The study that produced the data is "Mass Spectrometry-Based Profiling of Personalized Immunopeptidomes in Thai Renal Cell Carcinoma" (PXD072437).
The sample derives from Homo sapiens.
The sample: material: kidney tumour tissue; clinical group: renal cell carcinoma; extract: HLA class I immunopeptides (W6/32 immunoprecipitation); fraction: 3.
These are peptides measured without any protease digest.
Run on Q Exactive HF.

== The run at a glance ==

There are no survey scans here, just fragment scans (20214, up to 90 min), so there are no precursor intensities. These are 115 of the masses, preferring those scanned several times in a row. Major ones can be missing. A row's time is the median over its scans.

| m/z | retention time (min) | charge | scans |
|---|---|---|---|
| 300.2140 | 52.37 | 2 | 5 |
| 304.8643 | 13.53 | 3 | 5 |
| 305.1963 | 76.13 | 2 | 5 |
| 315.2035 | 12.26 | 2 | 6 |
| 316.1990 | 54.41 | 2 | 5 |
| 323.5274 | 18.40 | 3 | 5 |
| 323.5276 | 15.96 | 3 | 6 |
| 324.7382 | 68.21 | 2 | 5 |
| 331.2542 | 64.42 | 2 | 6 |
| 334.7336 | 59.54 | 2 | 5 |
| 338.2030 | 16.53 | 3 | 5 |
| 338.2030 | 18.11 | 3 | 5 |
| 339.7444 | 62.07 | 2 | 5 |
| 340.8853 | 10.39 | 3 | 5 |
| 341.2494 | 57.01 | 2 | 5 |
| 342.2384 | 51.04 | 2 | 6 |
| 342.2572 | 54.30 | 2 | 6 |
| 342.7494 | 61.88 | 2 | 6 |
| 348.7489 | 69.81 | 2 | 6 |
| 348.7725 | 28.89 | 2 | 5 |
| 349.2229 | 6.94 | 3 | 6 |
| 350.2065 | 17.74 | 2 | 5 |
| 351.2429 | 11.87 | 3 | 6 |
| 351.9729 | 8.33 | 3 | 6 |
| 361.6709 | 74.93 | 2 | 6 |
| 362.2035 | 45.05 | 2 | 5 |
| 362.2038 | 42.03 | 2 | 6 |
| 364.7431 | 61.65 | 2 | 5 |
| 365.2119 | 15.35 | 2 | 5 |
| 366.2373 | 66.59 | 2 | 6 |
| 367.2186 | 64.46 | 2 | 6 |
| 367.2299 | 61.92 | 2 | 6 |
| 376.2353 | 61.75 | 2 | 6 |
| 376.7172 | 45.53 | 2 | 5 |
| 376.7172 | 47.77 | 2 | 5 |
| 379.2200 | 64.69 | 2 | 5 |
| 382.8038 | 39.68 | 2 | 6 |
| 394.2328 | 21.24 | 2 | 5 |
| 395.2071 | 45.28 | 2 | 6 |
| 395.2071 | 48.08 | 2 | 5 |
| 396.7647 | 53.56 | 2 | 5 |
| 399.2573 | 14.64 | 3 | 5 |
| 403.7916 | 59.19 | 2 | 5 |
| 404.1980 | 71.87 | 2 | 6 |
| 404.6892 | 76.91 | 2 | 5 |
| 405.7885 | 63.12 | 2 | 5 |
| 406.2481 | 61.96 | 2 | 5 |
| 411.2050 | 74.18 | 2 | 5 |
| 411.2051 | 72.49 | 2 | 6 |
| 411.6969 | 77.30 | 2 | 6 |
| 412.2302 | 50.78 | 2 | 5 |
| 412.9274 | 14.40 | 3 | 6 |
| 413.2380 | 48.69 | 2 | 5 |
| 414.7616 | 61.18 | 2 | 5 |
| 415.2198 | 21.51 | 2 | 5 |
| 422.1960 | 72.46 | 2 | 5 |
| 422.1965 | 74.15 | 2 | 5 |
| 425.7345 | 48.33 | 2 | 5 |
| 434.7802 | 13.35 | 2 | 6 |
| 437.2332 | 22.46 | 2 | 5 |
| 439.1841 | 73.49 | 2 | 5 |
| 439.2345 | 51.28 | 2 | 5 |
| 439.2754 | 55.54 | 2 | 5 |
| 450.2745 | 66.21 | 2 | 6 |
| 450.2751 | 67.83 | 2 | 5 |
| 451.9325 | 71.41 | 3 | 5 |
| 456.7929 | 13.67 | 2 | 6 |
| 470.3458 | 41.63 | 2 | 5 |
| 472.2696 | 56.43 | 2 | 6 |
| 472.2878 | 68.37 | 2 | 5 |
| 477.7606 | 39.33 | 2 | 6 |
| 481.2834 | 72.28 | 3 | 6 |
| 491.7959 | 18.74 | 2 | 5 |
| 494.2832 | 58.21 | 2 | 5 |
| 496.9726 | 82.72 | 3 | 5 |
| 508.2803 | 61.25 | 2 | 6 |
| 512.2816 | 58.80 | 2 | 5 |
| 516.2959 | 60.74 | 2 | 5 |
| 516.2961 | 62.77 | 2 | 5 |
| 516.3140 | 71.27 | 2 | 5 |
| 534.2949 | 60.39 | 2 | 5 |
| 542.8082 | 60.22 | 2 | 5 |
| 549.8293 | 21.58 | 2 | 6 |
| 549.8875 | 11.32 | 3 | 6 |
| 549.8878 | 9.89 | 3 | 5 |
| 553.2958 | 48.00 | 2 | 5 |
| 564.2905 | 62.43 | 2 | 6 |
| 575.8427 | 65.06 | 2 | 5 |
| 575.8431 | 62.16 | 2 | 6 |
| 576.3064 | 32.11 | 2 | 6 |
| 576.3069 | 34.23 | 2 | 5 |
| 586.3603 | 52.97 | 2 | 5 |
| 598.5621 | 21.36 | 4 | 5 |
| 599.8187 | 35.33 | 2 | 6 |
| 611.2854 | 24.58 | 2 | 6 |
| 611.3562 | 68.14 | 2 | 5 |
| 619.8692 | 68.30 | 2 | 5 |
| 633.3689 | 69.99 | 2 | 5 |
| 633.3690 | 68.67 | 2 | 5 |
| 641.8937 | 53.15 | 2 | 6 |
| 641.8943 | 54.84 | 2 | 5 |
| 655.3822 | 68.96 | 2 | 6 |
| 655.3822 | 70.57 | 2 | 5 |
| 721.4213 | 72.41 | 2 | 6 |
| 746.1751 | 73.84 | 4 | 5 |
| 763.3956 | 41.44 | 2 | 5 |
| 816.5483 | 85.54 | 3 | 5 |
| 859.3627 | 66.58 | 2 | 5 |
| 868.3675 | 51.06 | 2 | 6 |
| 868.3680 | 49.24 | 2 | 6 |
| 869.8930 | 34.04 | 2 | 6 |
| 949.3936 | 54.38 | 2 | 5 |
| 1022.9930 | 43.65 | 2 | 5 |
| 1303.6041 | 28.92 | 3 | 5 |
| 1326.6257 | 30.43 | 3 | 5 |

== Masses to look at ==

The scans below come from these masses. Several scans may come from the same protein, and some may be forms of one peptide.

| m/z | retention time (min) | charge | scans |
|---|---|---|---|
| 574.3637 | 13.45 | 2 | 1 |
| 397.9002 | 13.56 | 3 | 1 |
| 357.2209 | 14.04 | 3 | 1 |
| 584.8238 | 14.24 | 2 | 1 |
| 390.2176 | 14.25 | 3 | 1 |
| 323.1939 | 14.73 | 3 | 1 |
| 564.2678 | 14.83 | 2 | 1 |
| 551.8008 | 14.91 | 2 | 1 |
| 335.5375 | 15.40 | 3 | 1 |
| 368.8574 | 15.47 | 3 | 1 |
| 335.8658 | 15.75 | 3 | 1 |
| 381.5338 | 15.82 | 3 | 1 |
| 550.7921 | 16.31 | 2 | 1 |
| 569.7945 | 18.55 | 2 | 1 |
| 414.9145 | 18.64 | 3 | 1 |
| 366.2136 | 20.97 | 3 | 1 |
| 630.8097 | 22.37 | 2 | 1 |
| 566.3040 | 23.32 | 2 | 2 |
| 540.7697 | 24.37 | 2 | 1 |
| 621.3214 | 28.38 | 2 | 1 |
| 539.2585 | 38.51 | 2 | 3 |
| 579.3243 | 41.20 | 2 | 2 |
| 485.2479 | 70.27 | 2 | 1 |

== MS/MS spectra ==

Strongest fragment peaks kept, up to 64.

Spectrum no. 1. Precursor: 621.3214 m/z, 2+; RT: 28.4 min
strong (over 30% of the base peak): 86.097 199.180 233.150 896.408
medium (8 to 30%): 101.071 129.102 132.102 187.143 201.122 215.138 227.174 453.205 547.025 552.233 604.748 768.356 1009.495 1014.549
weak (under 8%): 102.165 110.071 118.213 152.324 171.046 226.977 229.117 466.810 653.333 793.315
Suggested sequence: VESHLSDQLTL, probability 99%
From: ER membrane protein complex subunit 10 (EMC10, Q5UCC4)
Labelled peaks: 86.097 is immonium L/I, 101.071 is immonium Q, 110.071 is immonium H, 132.102 is y1, 201.122 is a2, 215.138 is y2-H2O, 229.117 is b2, 233.150 is y2, 453.205 is b4, 653.333 is b6, 768.356 is b7, 896.408 is b8, 1009.495 is b9

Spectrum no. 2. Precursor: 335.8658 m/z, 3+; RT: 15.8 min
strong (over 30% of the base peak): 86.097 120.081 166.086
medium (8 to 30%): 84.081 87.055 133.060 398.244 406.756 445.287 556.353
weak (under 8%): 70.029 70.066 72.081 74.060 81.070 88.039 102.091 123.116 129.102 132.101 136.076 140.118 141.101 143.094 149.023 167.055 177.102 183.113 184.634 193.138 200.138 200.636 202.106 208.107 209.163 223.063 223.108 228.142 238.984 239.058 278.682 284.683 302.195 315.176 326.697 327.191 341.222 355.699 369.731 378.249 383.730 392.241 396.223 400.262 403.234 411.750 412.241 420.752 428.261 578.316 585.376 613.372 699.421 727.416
Suggested sequence: ARSLKNLGF, probability 99%
From: WD repeat-containing protein 11 (WDR11, Q9BZH6)
Labelled peaks: 84.081 is immonium K-NH3, 86.097 is immonium L/I, 87.055 is immonium N, 120.081 is immonium F, 166.086 is y1, 223.108 is y2, 228.142 is b2, 278.682 is b5++, 315.176 is b3, 326.697 is b6-H2O++, 327.191 is b6-NH3++, 383.730 is b7-NH3++, 392.241 is b7++, 400.262 is a4, 411.750 is b8-H2O++, 412.241 is b8-NH3++, 420.752 is b8++, 428.261 is b4, 556.353 is b5, 578.316 is y5

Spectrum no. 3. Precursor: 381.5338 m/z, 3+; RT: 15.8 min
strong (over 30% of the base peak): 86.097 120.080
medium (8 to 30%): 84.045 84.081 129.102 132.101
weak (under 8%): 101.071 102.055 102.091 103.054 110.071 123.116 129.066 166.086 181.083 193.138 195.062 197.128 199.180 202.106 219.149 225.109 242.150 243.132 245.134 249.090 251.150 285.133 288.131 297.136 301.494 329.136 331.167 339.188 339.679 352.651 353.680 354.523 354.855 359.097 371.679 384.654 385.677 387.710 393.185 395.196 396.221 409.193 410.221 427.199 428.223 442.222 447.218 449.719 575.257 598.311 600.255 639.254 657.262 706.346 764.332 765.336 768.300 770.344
Suggested sequence: M[Oxidation]EDKHIIQL, probability 95%
From: Angiopoietin-2 (ANGPT2, O15123)
Labelled peaks: 84.045 is immonium E-H2O, 84.081 is immonium K-NH3, 86.097 is immonium L/I, 101.071 is immonium Q, 102.055 is immonium E, 110.071 is immonium H, 132.101 is y1, 242.150 is y2-H2O, 243.132 is y2-NH3, 249.090 is a2, 251.150 is internal HI, 329.136 is b5++, 385.677 is b6++, 442.222 is b7++, 639.254 is b5-H2O, 657.262 is b5, 706.346 is b6-CH4SO, 770.344 is b6

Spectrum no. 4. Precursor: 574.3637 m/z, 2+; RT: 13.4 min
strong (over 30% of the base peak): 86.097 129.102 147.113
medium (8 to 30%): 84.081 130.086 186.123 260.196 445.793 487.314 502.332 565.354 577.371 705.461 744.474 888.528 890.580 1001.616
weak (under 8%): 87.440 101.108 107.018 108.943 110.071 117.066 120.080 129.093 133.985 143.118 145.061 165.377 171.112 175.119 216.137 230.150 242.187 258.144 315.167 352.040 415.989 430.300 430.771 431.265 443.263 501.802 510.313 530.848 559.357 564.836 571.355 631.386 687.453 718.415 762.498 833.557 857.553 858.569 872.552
Suggested sequence: SGIGKKFGLLK, probability 99%
From: Adipogenesis regulatory factor (ADIRF, Q15847)
Labelled peaks: 84.081 is immonium K-NH3, 86.097 is immonium L/I, 101.108 is immonium K, 117.066 is a2, 120.080 is immonium F, 129.102 is y1-H2O, 130.086 is y1-NH3, 143.118 is internal GI-CO, 145.061 is b2, 147.113 is y1, 171.112 is internal GI, 186.123 is internal GK, 230.150 is a3, 242.187 is y2-H2O, 258.144 is b3, 260.196 is y2, 315.167 is b4, 430.300 is y4, 431.265 is internal FGLL, 443.263 is b5, 445.793 is y8++, 502.332 is y9++, 530.848 is y10++, 565.354 is p-H2O++, 571.355 is b6, 577.371 is y5, 705.461 is y6, 718.415 is b7, 833.557 is y7, 888.528 is b9, 890.580 is y8, 1001.616 is b10

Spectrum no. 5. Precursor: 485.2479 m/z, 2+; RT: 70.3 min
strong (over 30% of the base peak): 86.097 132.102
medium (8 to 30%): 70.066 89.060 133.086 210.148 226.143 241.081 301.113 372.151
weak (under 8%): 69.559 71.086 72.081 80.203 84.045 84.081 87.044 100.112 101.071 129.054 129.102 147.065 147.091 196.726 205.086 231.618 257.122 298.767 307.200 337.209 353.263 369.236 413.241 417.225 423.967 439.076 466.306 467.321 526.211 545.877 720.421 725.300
Suggested sequence: [Gln->pyro-Glu]-QEIDGQALL, probability 95%
From: Polyhomeotic-like protein 1 (PHC1, P78364) (or a close relative)
Labelled peaks: 84.045 is a1, 86.097 is immonium L/I, 101.071 is immonium Q, 132.102 is y1, 241.081 is b2, 301.113 is internal DGQ, 372.151 is internal DGQA, 526.211 is b5, 725.300 is b7

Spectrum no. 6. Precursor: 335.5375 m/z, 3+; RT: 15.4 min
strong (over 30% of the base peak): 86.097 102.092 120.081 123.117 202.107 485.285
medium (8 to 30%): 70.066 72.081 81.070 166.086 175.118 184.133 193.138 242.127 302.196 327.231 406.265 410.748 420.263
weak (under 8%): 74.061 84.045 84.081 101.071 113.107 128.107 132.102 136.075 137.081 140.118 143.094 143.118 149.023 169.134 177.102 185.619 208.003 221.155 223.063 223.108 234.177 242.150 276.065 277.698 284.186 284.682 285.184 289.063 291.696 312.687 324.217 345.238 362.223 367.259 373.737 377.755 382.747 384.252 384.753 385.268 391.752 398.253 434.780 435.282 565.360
Suggested sequence: GRRVLVTGF, probability 90%
From: Interferon-induced 35 kDa protein (IFI35, P80217)
Labelled peaks: 72.081 is immonium V, 74.061 is immonium T, 86.097 is immonium L/I, 120.081 is immonium F, 166.086 is y1, 185.619 is b3++, 223.108 is y2, 291.696 is b5++, 382.747 is b7-H2O++, 391.752 is b7++, 420.263 is b8++, 565.360 is b5-NH3

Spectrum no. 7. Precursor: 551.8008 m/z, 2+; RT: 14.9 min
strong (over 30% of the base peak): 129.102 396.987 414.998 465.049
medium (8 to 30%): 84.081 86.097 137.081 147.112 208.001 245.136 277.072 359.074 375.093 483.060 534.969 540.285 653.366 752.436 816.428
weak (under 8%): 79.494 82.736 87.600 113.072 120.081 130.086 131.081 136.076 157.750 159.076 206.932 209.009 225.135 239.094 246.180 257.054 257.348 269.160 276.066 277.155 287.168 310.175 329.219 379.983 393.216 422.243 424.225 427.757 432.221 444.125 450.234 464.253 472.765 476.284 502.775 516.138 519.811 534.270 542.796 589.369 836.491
Suggested sequence: GTKYIFM[Oxidation]VK, probability 99%
From: E3 ubiquitin-protein ligase Midline-1 (MID1, O15344)
Labelled peaks: 84.081 is immonium K-NH3, 86.097 is immonium L/I, 120.081 is immonium F, 129.102 is y1-H2O, 130.086 is y1-NH3, 131.081 is a2, 136.076 is immonium Y, 147.112 is y1, 159.076 is b2, 246.180 is y2, 269.160 is b3-H2O, 287.168 is b3, 329.219 is y3-CH4SO, 393.216 is y3, 424.225 is internal YIF, 432.221 is b4-H2O, 450.234 is b4, 464.253 is y7-NH3++, 472.765 is y7++, 476.284 is y4-CH4SO, 540.285 is y4, 542.796 is p-H2O++, 589.369 is y5-CH4SO, 653.366 is y5, 752.436 is y6-CH4SO, 816.428 is y6

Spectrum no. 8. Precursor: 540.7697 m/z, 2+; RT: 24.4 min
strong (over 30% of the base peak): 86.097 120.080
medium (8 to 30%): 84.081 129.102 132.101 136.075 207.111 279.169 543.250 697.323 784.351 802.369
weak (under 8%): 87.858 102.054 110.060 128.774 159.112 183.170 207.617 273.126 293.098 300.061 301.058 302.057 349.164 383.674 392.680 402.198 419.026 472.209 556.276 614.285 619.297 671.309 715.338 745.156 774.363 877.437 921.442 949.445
Suggested sequence: READAATSFL, probability 99%
From: Ankyrin-1 (ANK1, P16157)
Labelled peaks: 86.097 is immonium L/I, 102.054 is immonium E, 120.080 is immonium F, 132.101 is y1, 279.169 is y2, 349.164 is b7-H2O++, 392.680 is b8-H2O++, 472.209 is b4, 543.250 is b5, 614.285 is b6, 697.323 is b7-H2O, 715.338 is b7, 784.351 is b8-H2O, 802.369 is b8, 921.442 is a9, 949.445 is b9

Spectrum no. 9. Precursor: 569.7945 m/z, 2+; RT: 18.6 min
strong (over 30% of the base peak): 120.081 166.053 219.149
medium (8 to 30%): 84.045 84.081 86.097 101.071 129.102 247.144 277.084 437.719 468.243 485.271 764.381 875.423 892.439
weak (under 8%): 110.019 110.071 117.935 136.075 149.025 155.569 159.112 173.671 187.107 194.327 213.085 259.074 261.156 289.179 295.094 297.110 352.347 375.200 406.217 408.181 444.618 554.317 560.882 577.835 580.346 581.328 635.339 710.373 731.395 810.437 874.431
Suggested sequence: FVQEKVLEM[Oxidation], probability 99%
From: Ras-interacting protein 1 (RASIP1, Q5U651)
Labelled peaks: 84.045 is immonium E-H2O, 84.081 is immonium K-NH3, 86.097 is immonium L/I, 101.071 is immonium Q, 120.081 is immonium F, 166.053 is y1, 219.149 is a2, 247.144 is b2, 277.084 is y2-H2O, 295.094 is y2, 375.200 is b3, 408.181 is y3, 437.719 is y7-H2O++, 485.271 is internal VQEK, 635.339 is y5, 764.381 is y6, 874.431 is y7-H2O, 875.423 is y7-NH3, 892.439 is y7

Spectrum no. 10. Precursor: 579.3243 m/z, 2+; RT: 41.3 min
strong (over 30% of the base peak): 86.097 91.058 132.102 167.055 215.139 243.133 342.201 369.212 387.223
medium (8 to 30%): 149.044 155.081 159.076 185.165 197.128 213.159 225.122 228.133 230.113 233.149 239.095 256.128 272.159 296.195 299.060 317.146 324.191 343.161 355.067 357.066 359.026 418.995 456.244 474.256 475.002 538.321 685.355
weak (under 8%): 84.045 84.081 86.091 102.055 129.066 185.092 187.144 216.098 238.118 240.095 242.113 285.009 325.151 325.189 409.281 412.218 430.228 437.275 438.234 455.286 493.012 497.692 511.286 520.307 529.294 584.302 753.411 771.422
Suggested sequence: EIVLTQSPGTL, probability 99%
From: Immunoglobulin kappa variable 3-20 (IGKV3-20, P01619)
Labelled peaks: 84.045 is immonium E-H2O, 86.097 is immonium L/I, 102.055 is a1, 132.102 is y1, 155.081 is internal PG, 159.076 is internal GT, 185.092 is internal SP, 185.165 is internal IV-CO, 213.159 is internal IV, 215.139 is a2, 216.098 is internal QS, 225.122 is b2-H2O, 230.113 is internal TQ, 233.149 is y2, 238.118 is internal PGT-H2O, 242.113 is internal SPG, 243.133 is b2, 256.128 is internal PGT, 272.159 is y3-H2O, 317.146 is internal TQS, 324.191 is b3-H2O, 342.201 is b3, 343.161 is internal SPGT, 369.212 is y4-H2O, 387.223 is y4, 430.228 is internal LTQS, 437.275 is b4-H2O, 455.286 is b4, 456.244 is y5-H2O, 474.256 is y5, 538.321 is b5-H2O, 584.302 is y6-H2O, 685.355 is y7-H2O, 753.411 is b7-H2O, 771.422 is b7

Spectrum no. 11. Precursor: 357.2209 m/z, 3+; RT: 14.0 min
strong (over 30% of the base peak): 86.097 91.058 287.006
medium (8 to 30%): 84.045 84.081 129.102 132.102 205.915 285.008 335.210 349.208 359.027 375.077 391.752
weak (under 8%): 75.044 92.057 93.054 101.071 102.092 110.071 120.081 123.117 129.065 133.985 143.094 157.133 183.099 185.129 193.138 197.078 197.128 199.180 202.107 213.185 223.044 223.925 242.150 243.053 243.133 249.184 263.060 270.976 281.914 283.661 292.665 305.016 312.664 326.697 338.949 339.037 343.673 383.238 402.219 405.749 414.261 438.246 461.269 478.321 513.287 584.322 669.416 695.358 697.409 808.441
Suggested sequence: NRNKAILQL, probability 98%
From: Zinc finger protein 638 (ZNF638, Q14966)
Labelled peaks: 84.045 is immonium Q-NH3, 84.081 is immonium K-NH3, 86.097 is immonium L/I, 101.071 is immonium Q, 132.102 is y1, 242.150 is y2-H2O, 243.133 is y2-NH3, 283.661 is b5-H2O++, 292.665 is b5++, 349.208 is b6++, 405.749 is b7++, 461.269 is b8-NH3++, 513.287 is b4, 584.322 is b5, 669.416 is a6, 697.409 is b6

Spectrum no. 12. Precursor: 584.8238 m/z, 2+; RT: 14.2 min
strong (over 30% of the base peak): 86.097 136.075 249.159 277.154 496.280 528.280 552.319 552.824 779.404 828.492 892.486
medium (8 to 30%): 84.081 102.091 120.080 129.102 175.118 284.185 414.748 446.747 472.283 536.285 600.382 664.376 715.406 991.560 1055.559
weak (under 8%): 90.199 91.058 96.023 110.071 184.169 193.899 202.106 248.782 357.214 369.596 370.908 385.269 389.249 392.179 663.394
Suggested sequence: IYLDKM[Oxidation]ITR, probability 99%
From: Interferon-induced protein 44-like (IFI44L, Q53G44)
Labelled peaks: 84.081 is immonium K-NH3, 86.097 is immonium L/I, 136.075 is immonium Y, 175.118 is y1, 249.159 is a2, 277.154 is b2, 357.214 is internal LDK, 389.249 is y3, 392.179 is internal YLD, 414.748 is y7-CH4SO++, 446.747 is y7++, 472.283 is y4-CH4SO, 496.280 is y8-CH4SO++, 528.280 is y8++, 536.285 is y4, 552.824 is p-CH4SO++, 600.382 is y5-CH4SO, 664.376 is y5, 715.406 is y6-CH4SO, 779.404 is y6, 828.492 is y7-CH4SO, 892.486 is y7, 1055.559 is y8

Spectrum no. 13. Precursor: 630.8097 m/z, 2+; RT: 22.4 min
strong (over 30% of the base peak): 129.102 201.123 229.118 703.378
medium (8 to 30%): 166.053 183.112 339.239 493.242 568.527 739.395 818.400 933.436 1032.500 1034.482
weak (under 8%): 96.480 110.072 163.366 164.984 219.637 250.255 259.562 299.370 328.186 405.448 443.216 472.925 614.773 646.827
Suggested sequence: VEVDDPLKAQM[Oxidation], probability 99%
From: SWI/SNF-related matrix-associated actin-dependent regulator of chromatin subfamily D member 2 (SMARCD2, Q92925)
Labelled peaks: 166.053 is y1, 201.123 is a2, 229.118 is b2, 328.186 is b3, 339.239 is internal PLK, 443.216 is b4, 493.242 is y4, 703.378 is y6, 818.400 is y7, 933.436 is y8, 1032.500 is y9

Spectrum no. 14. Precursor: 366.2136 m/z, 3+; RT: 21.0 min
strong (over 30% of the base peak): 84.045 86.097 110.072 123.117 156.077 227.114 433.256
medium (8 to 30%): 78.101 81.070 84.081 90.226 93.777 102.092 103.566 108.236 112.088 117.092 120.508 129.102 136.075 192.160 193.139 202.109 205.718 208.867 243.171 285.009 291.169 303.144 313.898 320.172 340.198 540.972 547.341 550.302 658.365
Suggested sequence: YRLPQVLAH, probability 98%
From: Queuosine 5'-phosphate N-glycosylase/hydrolase (QNG1, Q5T6V5)
Labelled peaks: 84.045 is immonium Q-NH3, 86.097 is immonium L/I, 110.072 is immonium H, 112.088 is immonium R-NH3, 136.075 is immonium Y, 156.077 is y1, 227.114 is y2, 303.144 is b2-NH3, 320.172 is b2, 340.198 is y3, 433.256 is b3, 550.302 is y5-NH3, 658.365 is b5

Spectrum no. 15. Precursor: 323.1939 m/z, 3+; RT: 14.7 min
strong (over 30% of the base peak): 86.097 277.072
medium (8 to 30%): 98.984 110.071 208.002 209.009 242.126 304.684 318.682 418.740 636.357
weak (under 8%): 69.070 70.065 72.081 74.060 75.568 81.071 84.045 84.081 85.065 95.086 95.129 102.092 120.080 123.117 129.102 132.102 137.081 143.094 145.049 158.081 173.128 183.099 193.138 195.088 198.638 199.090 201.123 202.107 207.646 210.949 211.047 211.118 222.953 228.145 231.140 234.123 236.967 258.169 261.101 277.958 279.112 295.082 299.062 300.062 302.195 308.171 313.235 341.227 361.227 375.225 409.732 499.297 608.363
Suggested sequence: ARLTGHLSL, probability 99%
From: Chondroitin sulfate synthase 2 (CHPF, Q8IZ52)
Labelled peaks: 74.060 is immonium T, 86.097 is immonium L/I, 110.071 is immonium H, 132.102 is y1, 195.088 is internal GH, 201.123 is y2-H2O, 211.118 is b2-NH3, 228.145 is b2, 308.171 is internal GHL, 313.235 is a3, 318.682 is b6++, 341.227 is b3, 375.225 is b7++, 409.732 is b8-H2O++, 418.740 is b8++, 499.297 is b5, 608.363 is a6, 636.357 is b6

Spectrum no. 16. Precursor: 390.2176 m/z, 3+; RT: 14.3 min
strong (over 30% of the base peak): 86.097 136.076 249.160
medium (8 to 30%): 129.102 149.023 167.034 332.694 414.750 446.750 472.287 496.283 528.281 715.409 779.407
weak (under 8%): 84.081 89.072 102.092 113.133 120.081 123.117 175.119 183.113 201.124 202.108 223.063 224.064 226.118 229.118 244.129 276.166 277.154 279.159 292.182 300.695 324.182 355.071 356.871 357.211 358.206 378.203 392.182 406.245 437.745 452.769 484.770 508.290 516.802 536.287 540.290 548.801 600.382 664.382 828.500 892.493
Same neutral mass as scan 12, at another charge and at about the same time. Shared peaks include scan 12's b2, y1, y4, y5, y6, y7, y7++ and y8++.
Suggested sequence: IYLDKM[Oxidation]ITR, probability 99%
From: Interferon-induced protein 44-like (IFI44L, Q53G44)
Labelled peaks: 84.081 is immonium K-NH3, 86.097 is immonium L/I, 136.076 is immonium Y, 175.119 is y1, 201.124 is internal LD-CO, 229.118 is internal LD, 244.129 is internal DK, 249.160 is a2, 276.166 is y2, 277.154 is b2, 300.695 is y5-CH4SO++, 324.182 is y5-NH3++, 332.694 is y5++, 357.211 is internal LDK, 392.182 is internal YLD, 414.750 is y7-CH4SO++, 437.745 is y7-H2O++, 446.750 is y7++, 472.287 is y4-CH4SO, 496.283 is y8-CH4SO++, 528.281 is y8++, 536.287 is y4, 600.382 is y5-CH4SO, 664.382 is y5, 715.409 is y6-CH4SO, 779.407 is y6, 892.493 is y7

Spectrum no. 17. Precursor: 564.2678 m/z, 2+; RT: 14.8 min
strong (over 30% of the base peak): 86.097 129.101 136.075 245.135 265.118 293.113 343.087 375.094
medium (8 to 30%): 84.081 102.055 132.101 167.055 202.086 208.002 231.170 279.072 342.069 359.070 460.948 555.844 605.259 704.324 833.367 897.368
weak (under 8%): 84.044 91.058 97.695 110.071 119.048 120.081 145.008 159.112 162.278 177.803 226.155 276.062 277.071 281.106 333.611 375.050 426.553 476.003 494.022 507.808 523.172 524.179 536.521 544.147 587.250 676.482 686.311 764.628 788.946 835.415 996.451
Suggested sequence: YEEAM[Oxidation]KEVL, probability 80%
From: Ankycorbin (RAI14, Q9P0K7), if the peptide is right
Labelled peaks: 84.044 is immonium E-H2O, 84.081 is immonium K-NH3, 86.097 is immonium L/I, 102.055 is immonium E, 132.101 is y1, 136.075 is immonium Y, 231.170 is y2, 265.118 is a2, 293.113 is b2, 704.324 is b6-CH4SO, 833.367 is b7-CH4SO, 835.415 is y7, 897.368 is b7, 996.451 is b8

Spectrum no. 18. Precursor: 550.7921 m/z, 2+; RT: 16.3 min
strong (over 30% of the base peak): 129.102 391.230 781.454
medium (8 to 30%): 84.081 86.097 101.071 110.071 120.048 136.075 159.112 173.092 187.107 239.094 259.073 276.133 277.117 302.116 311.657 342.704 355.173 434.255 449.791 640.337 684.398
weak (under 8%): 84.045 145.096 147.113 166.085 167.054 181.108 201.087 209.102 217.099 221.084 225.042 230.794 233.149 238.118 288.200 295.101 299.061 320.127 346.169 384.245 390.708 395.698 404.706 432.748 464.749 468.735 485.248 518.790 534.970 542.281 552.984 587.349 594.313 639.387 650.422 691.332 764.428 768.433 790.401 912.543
Suggested sequence: ATM[Oxidation]PPAVERL, probability 99%
From: Probable ATP-dependent RNA helicase DDX23 (DDX23, Q9BUQ8)
Labelled peaks: 84.045 is immonium E-H2O, 86.097 is immonium L/I, 145.096 is a2, 173.092 is b2, 288.200 is y2, 302.116 is b3-H2O, 320.127 is b3, 342.704 is y6++, 391.230 is y7++, 432.748 is y8-CH4SO++, 464.749 is y8++, 485.248 is b9++, 518.790 is p-CH4SO++, 542.281 is p-NH3++, 587.349 is y5, 684.398 is y6, 764.428 is y7-NH3, 781.454 is y7

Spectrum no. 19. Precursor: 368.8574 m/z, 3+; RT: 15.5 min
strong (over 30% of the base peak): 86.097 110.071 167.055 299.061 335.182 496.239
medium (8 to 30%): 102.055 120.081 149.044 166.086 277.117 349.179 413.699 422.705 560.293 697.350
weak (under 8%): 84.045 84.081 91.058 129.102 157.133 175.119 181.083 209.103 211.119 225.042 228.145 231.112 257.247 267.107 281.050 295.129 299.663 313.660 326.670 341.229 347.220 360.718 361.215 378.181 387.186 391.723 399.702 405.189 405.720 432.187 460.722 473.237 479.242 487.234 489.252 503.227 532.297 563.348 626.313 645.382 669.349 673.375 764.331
Suggested sequence: LARFNAHEF, probability 99%
From: ARF GTPase-activating protein GIT2 (GIT2, Q14161)
Labelled peaks: 84.045 is immonium E-H2O, 86.097 is immonium L/I, 102.055 is immonium E, 110.071 is immonium H, 120.081 is immonium F, 157.133 is a2, 166.086 is y1, 209.103 is internal AH, 228.145 is internal AR, 267.107 is internal HE, 277.117 is y2-H2O, 295.129 is y2, 341.229 is b3, 405.720 is b7++, 432.187 is y3, 460.722 is y7++, 487.234 is y8-H2O++, 489.252 is internal ARFN, 496.239 is y8++, 503.227 is y4, 645.382 is a6, 673.375 is b6, 764.331 is y6

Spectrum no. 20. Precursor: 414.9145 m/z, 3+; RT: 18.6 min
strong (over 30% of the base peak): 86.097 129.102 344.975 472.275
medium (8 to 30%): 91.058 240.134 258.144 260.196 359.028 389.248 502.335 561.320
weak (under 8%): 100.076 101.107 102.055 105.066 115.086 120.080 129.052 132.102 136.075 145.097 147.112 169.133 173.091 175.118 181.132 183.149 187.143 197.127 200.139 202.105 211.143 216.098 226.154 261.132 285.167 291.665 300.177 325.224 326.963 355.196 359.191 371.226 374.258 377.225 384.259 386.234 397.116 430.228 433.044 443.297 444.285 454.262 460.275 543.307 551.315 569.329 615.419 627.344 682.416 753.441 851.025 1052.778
Suggested sequence: KETIPLTAEKL, probability 99%
From: G1/S-specific cyclin-D1 (CCND1, P24385)
Labelled peaks: 86.097 is immonium L/I, 101.107 is a1, 102.055 is immonium E, 132.102 is y1, 240.134 is b2-H2O, 258.144 is b2, 260.196 is y2, 285.167 is b5++, 359.191 is b3, 371.226 is y3-H2O, 377.225 is y7-H2O++, 386.234 is y7++, 430.228 is internal TAEK, 454.262 is b4-H2O, 460.275 is y4, 472.275 is b4, 543.307 is y5-H2O, 551.315 is b5-H2O, 561.320 is y5, 569.329 is b5, 682.416 is b6, 753.441 is y7-H2O

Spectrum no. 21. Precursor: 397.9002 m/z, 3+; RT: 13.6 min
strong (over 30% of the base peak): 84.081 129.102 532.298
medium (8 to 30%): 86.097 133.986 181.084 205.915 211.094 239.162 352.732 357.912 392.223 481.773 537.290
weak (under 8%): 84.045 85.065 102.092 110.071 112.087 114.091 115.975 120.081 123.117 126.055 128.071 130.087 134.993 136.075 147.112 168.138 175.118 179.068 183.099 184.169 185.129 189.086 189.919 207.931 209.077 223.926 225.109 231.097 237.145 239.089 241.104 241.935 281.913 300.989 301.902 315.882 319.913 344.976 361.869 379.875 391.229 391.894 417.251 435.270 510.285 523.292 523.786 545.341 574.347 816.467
Suggested sequence: KTEELRFLR, probability 99%
From: STE20-like serine/threonine-protein kinase (SLK, Q9H2G2)
Labelled peaks: 84.045 is immonium E-H2O, 84.081 is immonium K-NH3, 86.097 is immonium L/I, 112.087 is immonium R-NH3, 120.081 is immonium F, 175.118 is y1, 352.732 is y5++, 391.894 is p-H2O+++, 392.223 is p-NH3+++, 417.251 is y6++, 435.270 is y3, 481.773 is y7++, 523.292 is y8-H2O++, 523.786 is y8-NH3++, 532.298 is y8++, 574.347 is y4-NH3, 816.467 is y6-NH3

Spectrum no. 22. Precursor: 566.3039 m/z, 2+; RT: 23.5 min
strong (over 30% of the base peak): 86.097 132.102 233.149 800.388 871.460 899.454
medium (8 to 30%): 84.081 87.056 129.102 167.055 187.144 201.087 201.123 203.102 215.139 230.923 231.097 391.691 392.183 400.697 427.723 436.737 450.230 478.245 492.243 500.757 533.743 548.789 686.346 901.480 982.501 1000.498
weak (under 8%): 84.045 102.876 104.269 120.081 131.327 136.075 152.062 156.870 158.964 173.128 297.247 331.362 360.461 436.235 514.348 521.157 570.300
Suggested sequence: TEERGLNVTL, probability 98%
From: Complement C4-A (C4A, P0C0L4) (or a close relative)
Labelled peaks: 84.045 is immonium E-H2O, 86.097 is immonium L/I, 87.056 is immonium N, 132.102 is y1, 173.128 is internal VT-CO, 201.123 is internal VT, 203.102 is a2, 215.139 is y2-H2O, 231.097 is b2, 233.149 is y2, 391.691 is b7-H2O++, 392.183 is b7-NH3++, 400.697 is b7++, 450.230 is b8++, 492.243 is b9-NH3++, 500.757 is b9++, 686.346 is b6, 800.388 is b7, 871.460 is a8, 899.454 is b8, 982.501 is b9-H2O, 1000.498 is b9

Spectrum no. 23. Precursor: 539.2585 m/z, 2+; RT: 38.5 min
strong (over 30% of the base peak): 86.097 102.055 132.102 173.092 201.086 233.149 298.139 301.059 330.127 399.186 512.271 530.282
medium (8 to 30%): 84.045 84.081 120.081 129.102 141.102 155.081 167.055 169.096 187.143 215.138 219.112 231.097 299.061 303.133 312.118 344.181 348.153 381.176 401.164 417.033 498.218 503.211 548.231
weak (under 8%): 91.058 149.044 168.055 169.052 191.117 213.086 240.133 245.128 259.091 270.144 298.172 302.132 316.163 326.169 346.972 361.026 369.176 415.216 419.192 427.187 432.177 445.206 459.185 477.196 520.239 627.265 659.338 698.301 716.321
Suggested sequence: AEEAFPAETL, probability 99%
From: Nestin (NES, P48681)
Labelled peaks: 84.045 is immonium E-H2O, 86.097 is immonium L/I, 102.055 is immonium E, 120.081 is immonium F, 132.102 is y1, 141.102 is internal PA-CO, 169.096 is internal PA, 173.092 is a2, 191.117 is internal AF-CO, 201.086 is b2, 213.086 is internal ET-H2O, 215.138 is y2-H2O, 219.112 is internal AF, 231.097 is internal ET, 233.149 is y2, 245.128 is internal FP, 259.091 is internal EE, 298.139 is internal PAE, 302.132 is a3, 312.118 is b3-H2O, 316.163 is internal AFP, 330.127 is b3, 344.181 is y3-H2O, 348.153 is internal EAF, 399.186 is internal PAET, 401.164 is b4, 415.216 is y4-H2O, 445.206 is internal EAFP, 477.196 is internal EEAF, 512.271 is y5-H2O, 520.239 is a5, 530.282 is y5, 548.231 is b5, 659.338 is y6-H2O, 698.301 is b7-H2O, 716.321 is b7

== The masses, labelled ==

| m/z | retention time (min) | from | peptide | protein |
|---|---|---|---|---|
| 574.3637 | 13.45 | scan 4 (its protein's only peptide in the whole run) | SGIGKKFGLLK | ADIRF (rests on one peptide) |
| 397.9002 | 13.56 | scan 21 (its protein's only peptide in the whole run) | KTEELRFLR | SLK (rests on one peptide) |
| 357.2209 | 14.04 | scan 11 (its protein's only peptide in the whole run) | NRNKAILQL | ZNF638 (rests on one peptide) |
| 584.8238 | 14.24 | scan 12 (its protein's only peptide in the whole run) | IYLDKM[Oxidation]ITR | IFI44L (rests on one peptide) |
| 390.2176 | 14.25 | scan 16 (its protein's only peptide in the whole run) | IYLDKM[Oxidation]ITR | IFI44L (rests on one peptide) |
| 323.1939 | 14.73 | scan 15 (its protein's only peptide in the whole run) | ARLTGHLSL | CHPF (rests on one peptide) |
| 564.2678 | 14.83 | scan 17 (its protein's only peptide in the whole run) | YEEAM[Oxidation]KEVL (uncertain) | RAI14, if the peptide is right (rests on one peptide) |
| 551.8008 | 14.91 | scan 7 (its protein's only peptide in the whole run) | GTKYIFM[Oxidation]VK | MID1 (rests on one peptide) |
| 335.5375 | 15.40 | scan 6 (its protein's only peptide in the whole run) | GRRVLVTGF | IFI35 (rests on one peptide) |
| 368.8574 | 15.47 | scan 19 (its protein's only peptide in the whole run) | LARFNAHEF | GIT2 (rests on one peptide) |
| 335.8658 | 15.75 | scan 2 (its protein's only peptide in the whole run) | ARSLKNLGF | WDR11 (rests on one peptide) |
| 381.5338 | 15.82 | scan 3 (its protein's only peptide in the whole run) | M[Oxidation]EDKHIIQL | ANGPT2 (rests on one peptide) |
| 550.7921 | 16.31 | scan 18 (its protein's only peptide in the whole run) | ATM[Oxidation]PPAVERL | DDX23 (rests on one peptide) |
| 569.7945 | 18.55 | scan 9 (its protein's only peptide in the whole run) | FVQEKVLEM[Oxidation] | RASIP1 (rests on one peptide) |
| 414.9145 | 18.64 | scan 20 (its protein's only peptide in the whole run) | KETIPLTAEKL | CCND1 (rests on one peptide) |
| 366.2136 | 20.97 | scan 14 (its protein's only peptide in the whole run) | YRLPQVLAH | QNG1 (rests on one peptide) |
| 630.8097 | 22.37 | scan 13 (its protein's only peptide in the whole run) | VEVDDPLKAQM[Oxidation] | SMARCD2 (rests on one peptide) |
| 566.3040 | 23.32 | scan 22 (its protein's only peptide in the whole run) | TEERGLNVTL | C4A (or a close relative) (rests on one peptide) |
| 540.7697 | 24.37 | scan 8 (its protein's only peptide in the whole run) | READAATSFL | ANK1 (rests on one peptide) |
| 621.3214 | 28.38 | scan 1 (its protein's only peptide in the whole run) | VESHLSDQLTL | EMC10 (rests on one peptide) |
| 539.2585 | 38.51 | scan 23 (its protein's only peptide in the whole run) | AEEAFPAETL | NES (rests on one peptide) |
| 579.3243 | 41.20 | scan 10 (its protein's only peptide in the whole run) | EIVLTQSPGTL | IGKV3-20 (rests on one peptide) |
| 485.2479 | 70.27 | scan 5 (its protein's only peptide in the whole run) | [Gln->pyro-Glu]-QEIDGQALL | PHC1 (or a close relative) (rests on one peptide) |